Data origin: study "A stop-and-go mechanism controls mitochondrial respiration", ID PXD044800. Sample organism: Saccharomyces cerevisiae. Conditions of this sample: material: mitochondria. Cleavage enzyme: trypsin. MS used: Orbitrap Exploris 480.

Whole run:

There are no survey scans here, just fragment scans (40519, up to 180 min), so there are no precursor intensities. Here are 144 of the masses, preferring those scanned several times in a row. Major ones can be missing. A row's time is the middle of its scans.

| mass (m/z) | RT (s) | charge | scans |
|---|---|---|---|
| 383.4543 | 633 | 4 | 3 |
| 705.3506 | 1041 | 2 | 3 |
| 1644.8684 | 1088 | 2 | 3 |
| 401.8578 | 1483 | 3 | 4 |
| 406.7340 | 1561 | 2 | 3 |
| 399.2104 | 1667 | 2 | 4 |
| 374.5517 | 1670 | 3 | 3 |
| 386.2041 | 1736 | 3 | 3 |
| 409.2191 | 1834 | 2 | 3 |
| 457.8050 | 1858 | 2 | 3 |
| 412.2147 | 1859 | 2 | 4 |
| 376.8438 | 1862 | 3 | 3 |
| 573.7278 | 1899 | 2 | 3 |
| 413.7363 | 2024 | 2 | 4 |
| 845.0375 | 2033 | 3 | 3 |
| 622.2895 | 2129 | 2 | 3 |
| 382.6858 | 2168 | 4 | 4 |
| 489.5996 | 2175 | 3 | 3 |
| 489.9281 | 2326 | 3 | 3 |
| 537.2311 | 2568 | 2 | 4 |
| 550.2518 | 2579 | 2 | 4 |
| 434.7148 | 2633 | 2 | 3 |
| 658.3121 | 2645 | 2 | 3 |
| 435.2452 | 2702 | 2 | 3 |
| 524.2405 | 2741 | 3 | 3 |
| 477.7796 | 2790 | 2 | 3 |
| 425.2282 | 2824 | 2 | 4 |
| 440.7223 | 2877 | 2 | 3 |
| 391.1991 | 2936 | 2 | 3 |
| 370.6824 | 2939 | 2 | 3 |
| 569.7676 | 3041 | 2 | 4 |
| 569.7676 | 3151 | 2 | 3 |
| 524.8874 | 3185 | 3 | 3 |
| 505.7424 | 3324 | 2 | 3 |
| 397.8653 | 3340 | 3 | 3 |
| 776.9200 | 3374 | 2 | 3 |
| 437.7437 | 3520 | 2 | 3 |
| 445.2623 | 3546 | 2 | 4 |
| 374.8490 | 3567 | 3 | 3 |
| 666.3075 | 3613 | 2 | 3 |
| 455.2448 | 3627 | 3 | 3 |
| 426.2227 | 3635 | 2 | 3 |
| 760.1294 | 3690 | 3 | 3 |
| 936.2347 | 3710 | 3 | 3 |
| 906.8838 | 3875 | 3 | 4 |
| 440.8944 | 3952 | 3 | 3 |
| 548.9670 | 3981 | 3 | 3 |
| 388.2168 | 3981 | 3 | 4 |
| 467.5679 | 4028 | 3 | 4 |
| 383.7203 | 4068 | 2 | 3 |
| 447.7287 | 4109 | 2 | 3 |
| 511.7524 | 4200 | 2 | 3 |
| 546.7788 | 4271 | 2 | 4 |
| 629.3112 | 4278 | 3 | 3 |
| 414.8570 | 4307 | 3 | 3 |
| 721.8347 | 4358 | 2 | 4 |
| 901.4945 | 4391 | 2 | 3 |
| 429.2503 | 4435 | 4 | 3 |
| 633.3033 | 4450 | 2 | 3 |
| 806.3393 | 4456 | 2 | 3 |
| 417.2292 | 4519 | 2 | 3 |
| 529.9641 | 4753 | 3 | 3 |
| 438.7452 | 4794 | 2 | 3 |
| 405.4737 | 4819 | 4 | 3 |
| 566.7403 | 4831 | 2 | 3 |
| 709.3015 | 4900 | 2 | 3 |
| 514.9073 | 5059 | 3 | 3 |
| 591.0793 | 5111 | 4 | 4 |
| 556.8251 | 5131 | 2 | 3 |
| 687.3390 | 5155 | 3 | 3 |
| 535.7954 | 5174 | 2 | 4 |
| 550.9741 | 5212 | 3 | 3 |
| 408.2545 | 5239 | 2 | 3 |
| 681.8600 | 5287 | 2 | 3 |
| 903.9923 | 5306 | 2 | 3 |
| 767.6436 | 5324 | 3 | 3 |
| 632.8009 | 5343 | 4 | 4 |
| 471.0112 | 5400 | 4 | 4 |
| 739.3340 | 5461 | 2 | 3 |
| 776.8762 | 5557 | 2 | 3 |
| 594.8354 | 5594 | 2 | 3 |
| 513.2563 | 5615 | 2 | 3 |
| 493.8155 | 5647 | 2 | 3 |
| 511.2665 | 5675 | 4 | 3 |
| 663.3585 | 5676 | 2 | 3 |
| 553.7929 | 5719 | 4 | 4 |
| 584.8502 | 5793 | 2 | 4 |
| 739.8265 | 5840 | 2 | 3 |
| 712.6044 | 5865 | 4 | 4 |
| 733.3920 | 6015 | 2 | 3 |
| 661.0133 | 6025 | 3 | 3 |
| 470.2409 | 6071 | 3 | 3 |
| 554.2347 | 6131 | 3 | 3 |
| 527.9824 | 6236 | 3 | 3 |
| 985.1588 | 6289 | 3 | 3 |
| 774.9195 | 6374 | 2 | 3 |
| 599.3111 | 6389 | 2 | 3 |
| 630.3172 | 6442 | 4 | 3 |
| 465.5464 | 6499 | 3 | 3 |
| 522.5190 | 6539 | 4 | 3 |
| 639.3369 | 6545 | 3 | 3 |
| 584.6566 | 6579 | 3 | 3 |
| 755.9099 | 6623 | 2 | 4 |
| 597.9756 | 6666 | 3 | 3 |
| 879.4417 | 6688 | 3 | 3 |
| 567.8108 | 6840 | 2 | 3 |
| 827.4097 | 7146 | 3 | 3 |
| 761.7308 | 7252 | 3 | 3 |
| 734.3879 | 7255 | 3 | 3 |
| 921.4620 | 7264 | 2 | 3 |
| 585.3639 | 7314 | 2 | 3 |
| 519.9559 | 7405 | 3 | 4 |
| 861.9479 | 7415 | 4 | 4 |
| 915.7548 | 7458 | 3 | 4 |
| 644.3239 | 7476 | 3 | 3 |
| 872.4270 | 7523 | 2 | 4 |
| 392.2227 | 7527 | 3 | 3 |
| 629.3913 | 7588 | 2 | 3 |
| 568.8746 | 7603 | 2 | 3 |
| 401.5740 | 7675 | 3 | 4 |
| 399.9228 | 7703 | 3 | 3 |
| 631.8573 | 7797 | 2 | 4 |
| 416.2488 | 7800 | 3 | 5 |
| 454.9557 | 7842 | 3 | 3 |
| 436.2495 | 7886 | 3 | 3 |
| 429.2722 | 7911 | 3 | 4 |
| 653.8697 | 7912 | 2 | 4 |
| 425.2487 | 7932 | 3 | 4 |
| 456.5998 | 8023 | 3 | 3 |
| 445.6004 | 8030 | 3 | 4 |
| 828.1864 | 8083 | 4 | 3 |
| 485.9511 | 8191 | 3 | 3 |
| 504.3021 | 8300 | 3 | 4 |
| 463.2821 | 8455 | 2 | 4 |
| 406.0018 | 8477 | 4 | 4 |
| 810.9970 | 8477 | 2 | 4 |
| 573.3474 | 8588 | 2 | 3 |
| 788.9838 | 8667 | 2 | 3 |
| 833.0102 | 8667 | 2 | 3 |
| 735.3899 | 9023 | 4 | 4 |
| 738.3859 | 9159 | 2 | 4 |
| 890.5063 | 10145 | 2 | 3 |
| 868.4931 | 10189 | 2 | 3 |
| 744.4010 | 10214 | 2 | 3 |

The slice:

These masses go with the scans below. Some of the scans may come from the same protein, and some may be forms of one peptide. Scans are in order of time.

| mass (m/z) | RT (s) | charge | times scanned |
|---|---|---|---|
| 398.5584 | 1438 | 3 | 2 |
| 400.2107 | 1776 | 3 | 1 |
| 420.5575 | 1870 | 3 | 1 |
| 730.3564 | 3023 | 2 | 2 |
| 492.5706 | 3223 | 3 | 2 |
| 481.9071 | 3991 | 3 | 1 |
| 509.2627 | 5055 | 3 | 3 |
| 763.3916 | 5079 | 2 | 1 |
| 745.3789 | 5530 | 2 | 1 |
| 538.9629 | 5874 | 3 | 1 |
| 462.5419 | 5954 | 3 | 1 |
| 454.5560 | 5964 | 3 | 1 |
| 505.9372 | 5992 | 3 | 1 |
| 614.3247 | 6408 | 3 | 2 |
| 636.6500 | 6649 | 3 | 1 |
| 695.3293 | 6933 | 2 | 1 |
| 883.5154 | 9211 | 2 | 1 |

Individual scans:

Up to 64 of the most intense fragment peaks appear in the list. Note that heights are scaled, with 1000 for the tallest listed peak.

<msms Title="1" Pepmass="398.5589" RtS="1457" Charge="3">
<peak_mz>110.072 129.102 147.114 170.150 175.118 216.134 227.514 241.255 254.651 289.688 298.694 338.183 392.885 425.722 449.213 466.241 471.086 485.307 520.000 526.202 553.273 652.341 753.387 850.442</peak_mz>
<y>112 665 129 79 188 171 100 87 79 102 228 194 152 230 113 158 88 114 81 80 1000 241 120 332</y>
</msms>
Fragment matches:
- y1 +R, 175.118
- y2 +Y, 338.183
- y3 +Q, 466.241
- y4 +S, 553.273
- y5 +V, 652.341
- y6 +T, 753.387
- y7 +P, 850.442
- y7^2, 425.722
- b2 +KS, 216.134
- y3-NH3, 449.213
- precursor-NH3^3, 392.885
Possible identities:
#1 KSKPTVSQYR | 99%

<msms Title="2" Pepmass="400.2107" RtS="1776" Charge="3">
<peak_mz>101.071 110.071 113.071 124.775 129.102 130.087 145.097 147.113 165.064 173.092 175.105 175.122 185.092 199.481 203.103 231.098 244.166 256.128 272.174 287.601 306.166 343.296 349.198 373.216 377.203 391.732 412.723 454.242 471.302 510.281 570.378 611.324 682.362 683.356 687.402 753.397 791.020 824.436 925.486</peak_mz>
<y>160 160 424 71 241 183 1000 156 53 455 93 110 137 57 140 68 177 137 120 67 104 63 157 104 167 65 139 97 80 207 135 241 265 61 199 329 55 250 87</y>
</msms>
Fragment matches:
- y1 +R, 175.122
- y2 +P, 272.174
- y3 +T, 373.216
- y4 +H, 510.281
- y5 +T, 611.324
- y5^2, 306.166
- y6 +A, 682.362
- y7 +A, 753.397
- y7^2, 377.203
- y8 +A, 824.436
- y8^2, 412.723
- y9 +T, 925.486
- b2 +TA, 173.092
- y9-H2O^2, 454.242
- b3-H2O, 256.128
- a2, 145.097
- internal TT-H2O, 185.092
- internal TT, 203.103
- H immonium, 110.071
Possible identities:
#1 TATTAAATHTPR | 99%

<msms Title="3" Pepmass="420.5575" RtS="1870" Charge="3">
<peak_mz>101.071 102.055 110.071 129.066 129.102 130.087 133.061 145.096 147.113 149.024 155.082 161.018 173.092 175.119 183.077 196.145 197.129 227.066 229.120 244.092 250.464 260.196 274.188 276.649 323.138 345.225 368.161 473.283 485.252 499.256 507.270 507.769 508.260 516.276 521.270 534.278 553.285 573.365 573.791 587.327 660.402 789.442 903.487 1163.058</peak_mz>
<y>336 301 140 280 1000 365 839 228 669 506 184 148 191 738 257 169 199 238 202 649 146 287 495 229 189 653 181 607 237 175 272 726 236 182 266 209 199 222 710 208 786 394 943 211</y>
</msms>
Fragment matches:
- y1 +K, 147.113
- y2 +L, 260.196
- y4 +K[Carbamidomethyl]Q, 573.365
- y5 +S, 660.402
- y6 +E, 789.442
- y7 +N, 903.487
- y8^2 +Q, 516.276
- y9^2 +D, 573.791
- b2 +ID, 229.120
- y1-H2O, 129.102
- y1-NH3, 130.087
- y8-H2O^2, 507.270
- y8-NH3^2, 507.769
- Q immonium, 101.071
- E immonium, 102.055
Possible identities:
#1 IDQNESK[Carbamidomethyl]QLK | 75%
#2 something unlisted | 25%

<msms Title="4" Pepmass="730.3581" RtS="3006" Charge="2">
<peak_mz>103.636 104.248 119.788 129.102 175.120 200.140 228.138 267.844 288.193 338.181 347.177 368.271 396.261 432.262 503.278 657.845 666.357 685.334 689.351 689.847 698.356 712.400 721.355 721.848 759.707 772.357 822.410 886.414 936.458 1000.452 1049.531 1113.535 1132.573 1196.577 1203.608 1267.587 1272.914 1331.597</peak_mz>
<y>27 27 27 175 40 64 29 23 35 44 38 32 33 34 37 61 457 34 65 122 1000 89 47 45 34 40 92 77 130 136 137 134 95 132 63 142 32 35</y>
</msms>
Fragment matches:
- y1 +R, 175.120
- y2 +Y, 338.181
- y5 +M[Oxidation]SL, 685.334
- y6 +S, 772.357
- y7 +N, 886.414
- y8 +N, 1000.452
- y9 +L, 1113.535
- y11 +AM[Oxidation], 1331.597
- b2 +KA, 200.140
- b3 +M[Oxidation], 347.177
- y7-CH4SO, 822.410
- y8-CH4SO, 936.458
- y9-CH4SO, 1049.531
- y10-CH4SO, 1196.577
- b4-CH4SO, 396.261
- b11-H2O, 1267.587
- precursor-CH4SO^2, 698.356
- precursor-H2O^2, 721.355
- precursor-NH3^2, 721.848
Possible identities:
#1 KAM[Oxidation]LNNSM[Oxidation]SLYR | 99%

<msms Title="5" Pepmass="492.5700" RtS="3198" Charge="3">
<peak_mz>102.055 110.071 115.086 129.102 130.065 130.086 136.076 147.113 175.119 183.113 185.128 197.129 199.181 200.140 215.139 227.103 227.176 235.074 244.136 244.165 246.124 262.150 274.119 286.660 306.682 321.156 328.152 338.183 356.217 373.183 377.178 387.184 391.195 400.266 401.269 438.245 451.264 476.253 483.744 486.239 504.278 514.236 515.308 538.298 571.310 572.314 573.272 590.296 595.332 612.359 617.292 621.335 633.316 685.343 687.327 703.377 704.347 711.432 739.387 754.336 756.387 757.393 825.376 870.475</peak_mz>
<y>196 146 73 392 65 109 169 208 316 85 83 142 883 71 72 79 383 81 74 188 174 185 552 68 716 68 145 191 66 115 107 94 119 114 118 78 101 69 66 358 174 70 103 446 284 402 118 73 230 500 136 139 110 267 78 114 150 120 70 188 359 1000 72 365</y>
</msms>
Compared with scan 4, the neutral mass is about 15.99 Da heavier. Recurring here: that scan's b2, y1, y2 and y5.
Fragment matches:
- y1 +R, 175.119
- y2 +Y, 338.183
- y3 +L, 451.264
- y4 +S, 538.298
- y5 +M[Oxidation], 685.343
- b2 +KA, 200.140
- b4 +M[Dioxidation]L, 476.253
- b5 +N, 590.296
- b6 +N, 704.347
- y2-NH3, 321.156
- y5-CH4SO, 621.335
- b2-NH3, 183.113
- b5-NH3, 573.272
- b7-H2O^2, 387.184
- Y immonium, 136.076
Possible identities:
#1 KAM[Dioxidation]LNNSM[Oxidation]SLYR | 90%

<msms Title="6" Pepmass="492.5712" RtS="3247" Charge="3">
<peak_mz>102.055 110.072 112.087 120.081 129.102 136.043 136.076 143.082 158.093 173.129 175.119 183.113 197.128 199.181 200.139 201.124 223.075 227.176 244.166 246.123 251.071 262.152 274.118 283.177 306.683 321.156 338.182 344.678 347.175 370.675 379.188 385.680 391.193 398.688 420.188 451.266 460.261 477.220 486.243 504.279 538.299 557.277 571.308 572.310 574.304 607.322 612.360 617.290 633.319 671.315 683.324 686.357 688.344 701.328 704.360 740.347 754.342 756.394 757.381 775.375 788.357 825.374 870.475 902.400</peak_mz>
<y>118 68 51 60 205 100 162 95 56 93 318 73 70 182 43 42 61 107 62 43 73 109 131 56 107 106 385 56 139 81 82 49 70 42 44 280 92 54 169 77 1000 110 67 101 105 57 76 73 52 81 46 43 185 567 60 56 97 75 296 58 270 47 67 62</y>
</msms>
The same precursor as scan 5. A modification may sit on another residue here, which would move the fragments between the two sites. Recurring here: scan 5's b2, y1, y2, y3 and y4.
Fragment matches:
- y1 +R, 175.119
- y2 +Y, 338.182
- y3 +L, 451.266
- y4 +S, 538.299
- y5 +M[Dioxidation], 701.328
- y6 +S, 788.357
- y7 +N, 902.400
- b2 +KA, 200.139
- b3 +M[Oxidation], 347.175
- b4 +L, 460.261
- b5 +N, 574.304
- b6 +N, 688.344
- b6^2, 344.678
- b7 +S, 775.375
- y1-NH3, 158.093
- y2-NH3, 321.156
- y5-H2O, 683.324
- y6-H2O^2, 385.680
- b2-NH3, 183.113
- b3-CH4SO, 283.177
- b5-NH3, 557.277
- b6-NH3, 671.315
- b7-H2O^2, 379.188
- internal SL-CO, 173.129
- internal SL, 201.124
- internal SM[Dioxidation]-CO, 223.075
- internal SM[Dioxidation], 251.071
- R-NH3 immonium, 112.087
- Y immonium, 136.076
Possible identities:
#1 KAM[Oxidation]LNNSM[Dioxidation]SLYR | 90%

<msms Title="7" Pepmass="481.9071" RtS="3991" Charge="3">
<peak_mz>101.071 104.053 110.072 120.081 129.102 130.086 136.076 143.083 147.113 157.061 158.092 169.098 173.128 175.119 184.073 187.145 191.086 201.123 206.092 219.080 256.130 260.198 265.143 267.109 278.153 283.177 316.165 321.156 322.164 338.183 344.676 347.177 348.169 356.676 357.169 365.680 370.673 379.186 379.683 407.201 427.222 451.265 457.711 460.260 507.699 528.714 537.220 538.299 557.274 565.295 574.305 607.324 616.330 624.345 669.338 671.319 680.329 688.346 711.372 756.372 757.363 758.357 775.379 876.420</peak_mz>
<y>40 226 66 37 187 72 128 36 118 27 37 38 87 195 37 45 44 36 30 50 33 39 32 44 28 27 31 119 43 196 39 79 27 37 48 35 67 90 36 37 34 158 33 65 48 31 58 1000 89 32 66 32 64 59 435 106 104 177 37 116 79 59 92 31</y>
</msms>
Against scan 4, this peptide measures about 16.00 Da lighter. The peaks in common include that scan's b3, y1 and y2. Moved by the same mass: that scan's y5 to 669.338, y6 to 756.372.
Fragment matches:
- y1 +R, 175.119
- y2 +Y, 338.183
- y3 +L, 451.265
- y4 +S, 538.299
- y5 +M, 669.338
- y6 +S, 756.372
- b3 +KAM[Oxidation], 347.177
- b4 +L, 460.260
- b5 +N, 574.305
- b6 +N, 688.346
- b6^2, 344.676
- b7 +S, 775.379
- y1-NH3, 158.092
- y2-NH3, 321.156
- b3-CH4SO, 283.177
- b5-NH3, 557.274
- b6-CH4SO, 624.345
- b6-NH3, 671.319
- b7-H2O, 757.363
- b7-NH3, 758.357
- b7-H2O^2, 379.186
- b7-NH3^2, 379.683
- internal SL-CO, 173.128
- internal AM[Oxidation]-CO, 191.086
- internal SL, 201.123
- internal AM[Oxidation], 219.080
- M immonium, 104.053
- Y immonium, 136.076
Possible identities:
#1 KAM[Oxidation]LNNSMSLYR | 99%

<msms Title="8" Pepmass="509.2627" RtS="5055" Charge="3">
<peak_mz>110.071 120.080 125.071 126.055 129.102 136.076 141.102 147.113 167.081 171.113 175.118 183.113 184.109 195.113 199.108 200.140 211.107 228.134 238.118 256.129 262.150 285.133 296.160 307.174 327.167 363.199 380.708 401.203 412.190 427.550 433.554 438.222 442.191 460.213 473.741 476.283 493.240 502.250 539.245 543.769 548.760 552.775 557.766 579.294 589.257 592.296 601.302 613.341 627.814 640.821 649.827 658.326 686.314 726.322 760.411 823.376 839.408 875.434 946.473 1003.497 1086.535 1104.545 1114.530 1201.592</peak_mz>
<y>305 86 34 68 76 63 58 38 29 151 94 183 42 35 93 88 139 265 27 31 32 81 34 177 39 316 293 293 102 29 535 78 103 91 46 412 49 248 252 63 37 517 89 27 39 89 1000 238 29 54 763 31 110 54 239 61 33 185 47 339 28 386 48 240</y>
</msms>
Fragment matches:
- y1 +R, 175.118
- y2 +S, 262.150
- y3 +T, 363.199
- y4 +I, 476.283
- y5 +H, 613.341
- y5^2, 307.174
- y6 +F, 760.411
- y6^2, 380.708
- y7 +D, 875.434
- y7^2, 438.222
- y8 +A, 946.473
- y8^2, 473.741
- y9 +G, 1003.497
- y9^2, 502.250
- y10 +T, 1104.545
- y10^2, 552.775
- y11 +P, 1201.592
- y11^2, 601.302
- y11^3, 401.203
- y12^2 +P, 649.827
- y12^3, 433.554
- b2 +IN, 228.134
- y10-H2O, 1086.535
- y10-H2O^2, 543.769
- y11-H2O^2, 592.296
- y12-H2O^2, 640.821
- b2-NH3, 211.107
- a2, 200.140
- internal PT-CO, 171.113
- internal PP, 195.113
- internal PT, 199.108
- internal PTG-H2O, 238.118
- internal PTG, 256.129
- internal FH, 285.133
- internal PPT, 296.160
- internal PTGA, 327.167
- internal PTGAD, 442.191
- internal PPTGAD, 539.245
- internal PTGADF, 589.257
- H immonium, 110.071
- F immonium, 120.080
Possible identities:
#1 INPPTGADFHITSR | 99%

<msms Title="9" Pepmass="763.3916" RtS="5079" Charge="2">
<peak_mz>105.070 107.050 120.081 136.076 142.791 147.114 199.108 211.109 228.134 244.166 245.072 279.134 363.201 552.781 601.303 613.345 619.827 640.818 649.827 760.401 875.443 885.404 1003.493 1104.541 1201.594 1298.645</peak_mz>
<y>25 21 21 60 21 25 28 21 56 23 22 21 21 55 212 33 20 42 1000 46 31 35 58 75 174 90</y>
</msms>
Same neutral mass as scan 8, at another charge and at about the same time. Recurring here: that scan's y6, y7, y9, y10, y10^2, y11, y11^2 and y12^2.
Fragment matches:
- y3 +TSR, 363.201
- y5 +HI, 613.345
- y6 +F, 760.401
- y7 +D, 875.443
- y9 +GA, 1003.493
- y10 +T, 1104.541
- y10^2, 552.781
- y11 +P, 1201.594
- y11^2, 601.303
- y12 +P, 1298.645
- y12^2, 649.827
- b2 +IN, 228.134
- y12-H2O^2, 640.818
- b2-NH3, 211.109
- internal PT, 199.108
- F immonium, 120.081
Possible identities:
#1 INPPTGADFHITSR | 99%

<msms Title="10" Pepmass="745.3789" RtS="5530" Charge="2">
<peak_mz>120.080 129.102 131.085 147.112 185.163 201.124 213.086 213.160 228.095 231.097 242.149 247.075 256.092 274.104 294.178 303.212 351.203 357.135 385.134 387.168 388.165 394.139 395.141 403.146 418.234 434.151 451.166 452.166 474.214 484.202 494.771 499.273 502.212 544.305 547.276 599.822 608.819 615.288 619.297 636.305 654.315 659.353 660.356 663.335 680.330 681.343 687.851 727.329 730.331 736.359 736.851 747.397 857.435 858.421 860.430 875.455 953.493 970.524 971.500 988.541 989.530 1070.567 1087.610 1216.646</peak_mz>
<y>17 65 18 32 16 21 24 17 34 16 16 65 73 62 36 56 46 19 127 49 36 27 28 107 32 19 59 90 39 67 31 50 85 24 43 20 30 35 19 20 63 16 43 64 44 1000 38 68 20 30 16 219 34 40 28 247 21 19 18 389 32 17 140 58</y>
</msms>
Fragment matches:
- y1 +K, 147.112
- y2 +R, 303.212
- y3 +D, 418.234
- y4 +E, 547.276
- y5 +I, 660.356
- y6 +S, 747.397
- y7 +Q, 875.455
- y8 +L, 988.541
- y8^2, 494.771
- y9 +V, 1087.610
- y9^2, 544.305
- y10 +E, 1216.646
- y10^2, 608.819
- y11^2 +T, 659.353
- y12^2 +G, 687.851
- b3 +DGT, 274.104
- b4 +E, 403.146
- b5 +V, 502.212
- b6 +L, 615.288
- y1-H2O, 129.102
- y7-H2O, 857.435
- y7-NH3, 858.421
- y8-H2O, 970.524
- y8-NH3, 971.500
- y9-NH3, 1070.567
- y10-H2O^2, 599.822
- b3-H2O, 256.092
- b4-H2O, 385.134
- b5-H2O, 484.202
- a5, 474.214
- precursor-H2O^2, 736.359
- precursor-NH3^2, 736.851
- internal VL-CO, 185.163
- internal SI, 201.124
- internal TE-H2O, 213.086
- internal VL, 213.160
- internal TE, 231.097
- internal LQ, 242.149
Possible identities:
#1 DGTEVLQSIEDRK | 99%

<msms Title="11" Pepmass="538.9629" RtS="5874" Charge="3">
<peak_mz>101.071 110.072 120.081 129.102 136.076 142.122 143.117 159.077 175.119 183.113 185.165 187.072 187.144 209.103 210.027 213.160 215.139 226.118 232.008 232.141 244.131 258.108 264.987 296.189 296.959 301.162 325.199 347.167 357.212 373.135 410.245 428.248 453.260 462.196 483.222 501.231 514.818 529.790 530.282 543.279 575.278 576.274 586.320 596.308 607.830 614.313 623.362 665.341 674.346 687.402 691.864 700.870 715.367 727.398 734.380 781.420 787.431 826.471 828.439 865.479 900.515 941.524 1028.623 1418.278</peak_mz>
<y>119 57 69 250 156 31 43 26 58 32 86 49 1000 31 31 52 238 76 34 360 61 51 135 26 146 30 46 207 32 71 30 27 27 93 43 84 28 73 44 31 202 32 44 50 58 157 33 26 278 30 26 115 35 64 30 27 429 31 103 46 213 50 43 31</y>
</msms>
Fragment matches:
- y1 +R, 175.119
- y2 +G, 232.141
- y3 +N[Deamidated], 347.167
- y4 +D, 462.196
- y5 +L, 575.278
- y6 +V, 674.346
- y7 +I, 787.431
- y8 +I, 900.515
- y9 +K, 1028.623
- y13^2, 700.870
- b2 +TI, 215.139
- b7, 715.367
- b8 +I, 828.439
- b9 +I, 941.524
- y13-H2O^2, 691.864
- a2, 187.144
- internal AD-CO, 159.077
- internal IV-CO, 185.165
- internal AD, 187.072
- internal IV, 213.160
- internal DK, 244.131
- internal ADA, 258.108
- internal DKI, 357.212
- internal ADAD, 373.135
- internal ADKI, 428.248
Possible identities:
#1 TIADADKIIVLDN[Deamidated]GR | 99%

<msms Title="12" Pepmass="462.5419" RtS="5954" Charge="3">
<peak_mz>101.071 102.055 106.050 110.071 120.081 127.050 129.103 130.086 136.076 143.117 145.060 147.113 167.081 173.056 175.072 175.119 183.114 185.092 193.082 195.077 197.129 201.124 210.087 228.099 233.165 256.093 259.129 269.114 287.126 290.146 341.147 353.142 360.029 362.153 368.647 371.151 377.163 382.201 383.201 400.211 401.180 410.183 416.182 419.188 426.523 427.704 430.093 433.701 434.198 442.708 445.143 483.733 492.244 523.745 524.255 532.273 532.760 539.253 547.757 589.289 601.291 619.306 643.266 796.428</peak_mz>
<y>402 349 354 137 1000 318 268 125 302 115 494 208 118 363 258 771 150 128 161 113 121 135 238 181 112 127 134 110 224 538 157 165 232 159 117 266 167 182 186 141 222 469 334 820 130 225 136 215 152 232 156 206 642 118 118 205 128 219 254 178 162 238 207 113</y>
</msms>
Fragment matches: none
Possible identities: unassigned

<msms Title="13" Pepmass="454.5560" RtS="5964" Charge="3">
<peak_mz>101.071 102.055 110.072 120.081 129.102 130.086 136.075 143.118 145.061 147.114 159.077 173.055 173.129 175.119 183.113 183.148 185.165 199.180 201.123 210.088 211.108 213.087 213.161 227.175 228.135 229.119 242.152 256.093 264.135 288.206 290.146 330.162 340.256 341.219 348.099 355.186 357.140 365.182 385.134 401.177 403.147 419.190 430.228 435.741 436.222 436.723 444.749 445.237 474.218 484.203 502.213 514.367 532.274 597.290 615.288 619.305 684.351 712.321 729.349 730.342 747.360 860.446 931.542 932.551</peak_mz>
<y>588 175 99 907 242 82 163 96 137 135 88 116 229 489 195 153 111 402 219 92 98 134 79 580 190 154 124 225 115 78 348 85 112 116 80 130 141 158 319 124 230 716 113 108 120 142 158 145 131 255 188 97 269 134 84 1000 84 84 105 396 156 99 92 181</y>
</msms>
Compared with scan 10, the neutral mass is about 128.10 Da lighter. Recurring here: scan 10's b4 and b5. Shifted by that mass: that scan's y2 to 175.119 (y1 here), y4 to 419.190 (y3 here), y6 to 619.305 (y5 here), y7 to 747.360 (y6 here), y8 to 860.446 (y7 here).
Fragment matches:
- y1 +R, 175.119
- y2 +D, 290.146
- y3 +E, 419.190
- y4 +I, 532.274
- y5 +S, 619.305
- y6 +Q, 747.360
- y7 +L, 860.446
- b2 +DG, 173.055
- b4 +TE, 403.147
- b5 +V, 502.213
- y3-H2O, 401.177
- y6-H2O, 729.349
- y6-NH3, 730.342
- y6-H2O^2, 365.182
- b3-H2O, 256.093
- b4-H2O, 385.134
- b5-H2O, 484.203
- b6-H2O, 597.290
- a2, 145.061
- a5, 474.218
- internal GT, 159.077
- internal SI-CO, 173.129
- internal SI-H2O, 183.113
- internal VL-CO, 185.165
- internal SI, 201.123
- internal EV-H2O, 211.108
- internal VL, 213.161
- internal EV, 229.119
- internal LQ, 242.152
- internal VLQ, 341.219
- Q immonium, 101.071
- E immonium, 102.055
Possible identities:
#1 DGTEVLQSIEDR | 99%

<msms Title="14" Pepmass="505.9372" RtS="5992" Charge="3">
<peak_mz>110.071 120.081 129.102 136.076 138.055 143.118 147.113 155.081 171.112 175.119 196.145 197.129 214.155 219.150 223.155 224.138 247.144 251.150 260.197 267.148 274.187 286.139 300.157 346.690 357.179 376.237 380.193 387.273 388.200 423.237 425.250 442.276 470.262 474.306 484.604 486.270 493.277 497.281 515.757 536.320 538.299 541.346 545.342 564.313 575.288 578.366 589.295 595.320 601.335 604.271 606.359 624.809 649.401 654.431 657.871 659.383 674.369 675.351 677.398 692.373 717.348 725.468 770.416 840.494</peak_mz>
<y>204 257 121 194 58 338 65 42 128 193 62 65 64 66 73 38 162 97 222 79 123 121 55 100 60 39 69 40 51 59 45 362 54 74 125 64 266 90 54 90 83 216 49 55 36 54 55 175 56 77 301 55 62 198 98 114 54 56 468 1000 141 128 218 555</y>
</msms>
Fragment matches:
- y1 +R, 175.119
- y4 +SLY, 538.299
- y5 +G, 595.320
- y6 +P, 692.373
- y6^2, 346.690
- b2 +HL, 251.150
- b3 +E, 380.193
- b4 +L, 493.277
- b4^2, 247.144
- b5 +L, 606.359
- b6 +A, 677.398
- y6-H2O, 674.369
- y6-NH3, 675.351
- b6-H2O, 659.383
- a2, 223.155
- a5, 578.366
- a6, 649.401
- precursor-CH4SO^3, 484.604
- internal PG, 155.081
- H immonium, 110.071
- Y immonium, 136.076
Possible identities:
#1 HLELLAM[Oxidation]PGSLYR | 99%

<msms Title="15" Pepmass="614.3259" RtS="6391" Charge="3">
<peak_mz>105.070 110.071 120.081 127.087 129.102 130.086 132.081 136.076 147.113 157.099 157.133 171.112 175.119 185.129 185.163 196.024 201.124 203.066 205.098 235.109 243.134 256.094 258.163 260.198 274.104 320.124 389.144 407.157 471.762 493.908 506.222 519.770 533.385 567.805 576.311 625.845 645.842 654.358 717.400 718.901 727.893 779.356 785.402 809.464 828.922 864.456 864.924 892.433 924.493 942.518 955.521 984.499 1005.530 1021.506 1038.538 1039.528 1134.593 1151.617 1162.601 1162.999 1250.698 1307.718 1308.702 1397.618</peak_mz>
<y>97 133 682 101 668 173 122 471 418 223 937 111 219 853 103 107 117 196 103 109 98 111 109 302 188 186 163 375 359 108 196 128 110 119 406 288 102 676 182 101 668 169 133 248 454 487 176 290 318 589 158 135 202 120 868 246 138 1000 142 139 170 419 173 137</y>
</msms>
Fragment matches: none
Possible identities: unknown

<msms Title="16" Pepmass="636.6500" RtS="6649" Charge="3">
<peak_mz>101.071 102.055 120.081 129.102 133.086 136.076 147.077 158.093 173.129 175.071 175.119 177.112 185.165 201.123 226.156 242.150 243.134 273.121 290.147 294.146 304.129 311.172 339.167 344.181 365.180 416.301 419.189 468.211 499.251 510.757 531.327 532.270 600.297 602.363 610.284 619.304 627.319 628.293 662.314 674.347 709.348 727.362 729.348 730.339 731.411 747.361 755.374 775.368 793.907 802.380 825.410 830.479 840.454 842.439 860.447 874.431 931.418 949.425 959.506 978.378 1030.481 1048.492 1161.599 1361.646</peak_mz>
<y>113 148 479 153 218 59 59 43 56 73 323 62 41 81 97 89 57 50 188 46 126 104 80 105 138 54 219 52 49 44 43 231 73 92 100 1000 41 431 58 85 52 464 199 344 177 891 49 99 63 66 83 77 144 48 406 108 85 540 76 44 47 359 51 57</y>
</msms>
Compared with scan 13, this peptide measures about 546.28 Da heavier. Shared peaks include scan 13's y1, y2, y4, y5, y6 and y7. Moved by the same mass: scan 13's b4 to 949.425 (b9 here), b5 to 1048.492 (b10 here).
Fragment matches:
- y1 +R, 175.119
- y2 +D, 290.147
- y4 +IE, 532.270
- y5 +S, 619.304
- y6 +Q, 747.361
- y7 +L, 860.447
- y8 +V, 959.506
- y12, 1361.646
- y14^2 +PK, 793.907
- b2 +SS, 175.071
- b4 +FP, 419.189
- b6 +KD, 662.314
- b9 +GTE, 949.425
- b10 +V, 1048.492
- y1-NH3, 158.093
- y2-NH3, 273.121
- y6-H2O, 729.348
- y6-NH3, 730.339
- y6-H2O^2, 365.180
- y7-H2O, 842.439
- b3-H2O, 304.129
- b8-H2O, 802.380
- b9-H2O, 931.418
- b10-H2O, 1030.481
- a2, 147.077
- a3, 294.146
- internal SI-CO, 173.129
- internal SI, 201.123
- internal PK, 226.156
- internal LQ, 242.150
- internal IE, 243.134
- internal PKDGT, 499.251
- internal PKDGTE, 628.293
- Q immonium, 101.071
- E immonium, 102.055
- F immonium, 120.081
Possible identities:
#1 SSFPKDGTEVLQSIEDR | 99%

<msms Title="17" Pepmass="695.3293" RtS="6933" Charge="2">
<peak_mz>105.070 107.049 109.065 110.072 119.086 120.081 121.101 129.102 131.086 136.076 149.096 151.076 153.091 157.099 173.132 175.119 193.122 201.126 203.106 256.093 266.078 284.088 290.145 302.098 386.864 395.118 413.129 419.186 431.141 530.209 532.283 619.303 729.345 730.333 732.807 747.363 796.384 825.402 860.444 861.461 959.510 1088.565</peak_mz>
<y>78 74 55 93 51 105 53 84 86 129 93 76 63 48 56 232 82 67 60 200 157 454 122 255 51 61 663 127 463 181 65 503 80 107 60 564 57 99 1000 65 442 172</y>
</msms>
Relative to scan 13, this peptide measures about 28.00 Da heavier. The peaks in common include that scan's y1, y2, y3, y5, y6 and y7. Shifted by that mass: scan 13's b4 to 431.141, b5 to 530.209.
Fragment matches:
- y1 +R, 175.119
- y2 +D, 290.145
- y3 +E, 419.186
- y5 +SI, 619.303
- y6 +Q, 747.363
- y7 +L, 860.444
- y8 +V, 959.510
- y9 +E, 1088.565
- b3 +[Formyl]-DGT, 302.098
- b4 +E, 431.141
- b5 +V, 530.209
- y6-H2O, 729.345
- y6-NH3, 730.333
- b3-H2O, 284.088
- b4-H2O, 413.129
Possible identities:
#1 [Formyl]-DGTEVLQSIEDR | 85%
#2 something unlisted | 15%

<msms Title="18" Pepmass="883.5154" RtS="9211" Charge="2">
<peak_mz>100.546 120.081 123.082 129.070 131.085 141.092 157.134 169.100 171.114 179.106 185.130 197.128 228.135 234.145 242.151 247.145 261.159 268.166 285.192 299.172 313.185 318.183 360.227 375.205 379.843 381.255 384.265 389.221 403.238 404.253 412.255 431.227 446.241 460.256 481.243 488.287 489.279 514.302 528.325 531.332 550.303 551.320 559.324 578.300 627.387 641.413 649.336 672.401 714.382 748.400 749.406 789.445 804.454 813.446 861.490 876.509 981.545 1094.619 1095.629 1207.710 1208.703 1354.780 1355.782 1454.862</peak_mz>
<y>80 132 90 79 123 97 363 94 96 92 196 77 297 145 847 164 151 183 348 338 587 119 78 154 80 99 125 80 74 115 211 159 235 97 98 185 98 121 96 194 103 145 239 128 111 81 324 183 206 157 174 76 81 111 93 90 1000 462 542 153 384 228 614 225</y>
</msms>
Fragment matches:
- y2 +SK, 234.145
- y4 +AV, 404.253
- y5 +F, 551.320
- y6 +Y, 714.382
- y7 +V, 813.446
- y9 +PA, 981.545
- y10 +L, 1094.619
- y11 +I, 1207.710
- y12 +F, 1354.780
- b2 +AI, 185.130
- b3 +G, 242.151
- b4 +A, 313.185
- b5 +V, 412.255
- b6 +F, 559.324
- b7 +I, 672.401
- a2, 157.134
- a4, 285.192
- a6, 531.332
- internal IG, 171.114
- internal GAV, 228.135
- internal VF, 247.145
- internal FI, 261.159
- internal PAV, 268.166
- internal AVF, 318.183
- internal VFI, 360.227
- internal GAVF, 375.205
- internal PAVY, 431.227
- internal AVYF, 481.243
- internal PAVYF, 578.300
- internal PAVYFA, 649.336
- F immonium, 120.081
- y10 isotope, 1095.629
Possible identities:
#1 AIGAVFILPAVYFAVSK | 99%

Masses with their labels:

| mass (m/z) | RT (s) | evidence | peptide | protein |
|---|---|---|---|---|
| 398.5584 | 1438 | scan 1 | KSKPTVSQYR | COX15 |
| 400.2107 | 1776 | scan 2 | TATTAAATHTPR | SDH2 |
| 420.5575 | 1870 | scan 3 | IDQNESK[Carbamidomethyl]QLK (uncertain) | SDH2, if the peptide is right |
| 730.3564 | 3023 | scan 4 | KAM[Oxidation]LNNSM[Oxidation]SLYR | SDH2 |
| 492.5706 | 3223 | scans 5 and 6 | KAM[Oxidation]LNNSM[Dioxidation]SLYR | SDH2 |
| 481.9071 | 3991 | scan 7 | KAM[Oxidation]LNNSMSLYR | SDH2 |
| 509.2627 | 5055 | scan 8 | INPPTGADFHITSR | MRH1 (or a close relative) |
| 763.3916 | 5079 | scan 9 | INPPTGADFHITSR | MRH1 (or a close relative) |
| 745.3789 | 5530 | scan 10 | DGTEVLQSIEDRK | SDH2 |
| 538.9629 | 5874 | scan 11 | TIADADKIIVLDN[Deamidated]GR | ATM1 |
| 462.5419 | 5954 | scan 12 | unknown | - |
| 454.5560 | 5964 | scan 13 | DGTEVLQSIEDR | SDH2 |
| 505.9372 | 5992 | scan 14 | HLELLAM[Oxidation]PGSLYR | ATM1 |
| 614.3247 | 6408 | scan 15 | unknown | - |
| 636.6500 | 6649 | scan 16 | SSFPKDGTEVLQSIEDR | SDH2 |
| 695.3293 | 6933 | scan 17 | [Formyl]-DGTEVLQSIEDR | SDH2 |
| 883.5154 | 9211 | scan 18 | AIGAVFILPAVYFAVSK | COX15 |

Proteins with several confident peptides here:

- Scans 1 and 18: 2 peptides of Heme A synthase COX15 (COX15, P40086). These scans cover residues 175-191 and 232-241 of its 486 residues.
- Scans 2, 4, 5, 6, 7, 10, 13, 16 and 17: 5 peptides of Succinate dehydrogenase [ubiquinone] iron-sulfur subunit, mitochondrial (SDH2, P21801). These scans cover residues 21-32, 154-171 and 224-235 of its 266 residues. Scan 3 may belong here too.
- Scans 11 and 14: 2 peptides of Iron-sulfur clusters transporter ATM1, mitochondrial (ATM1, P40416). These scans cover residues 635-649 and 656-668 of its 690 residues.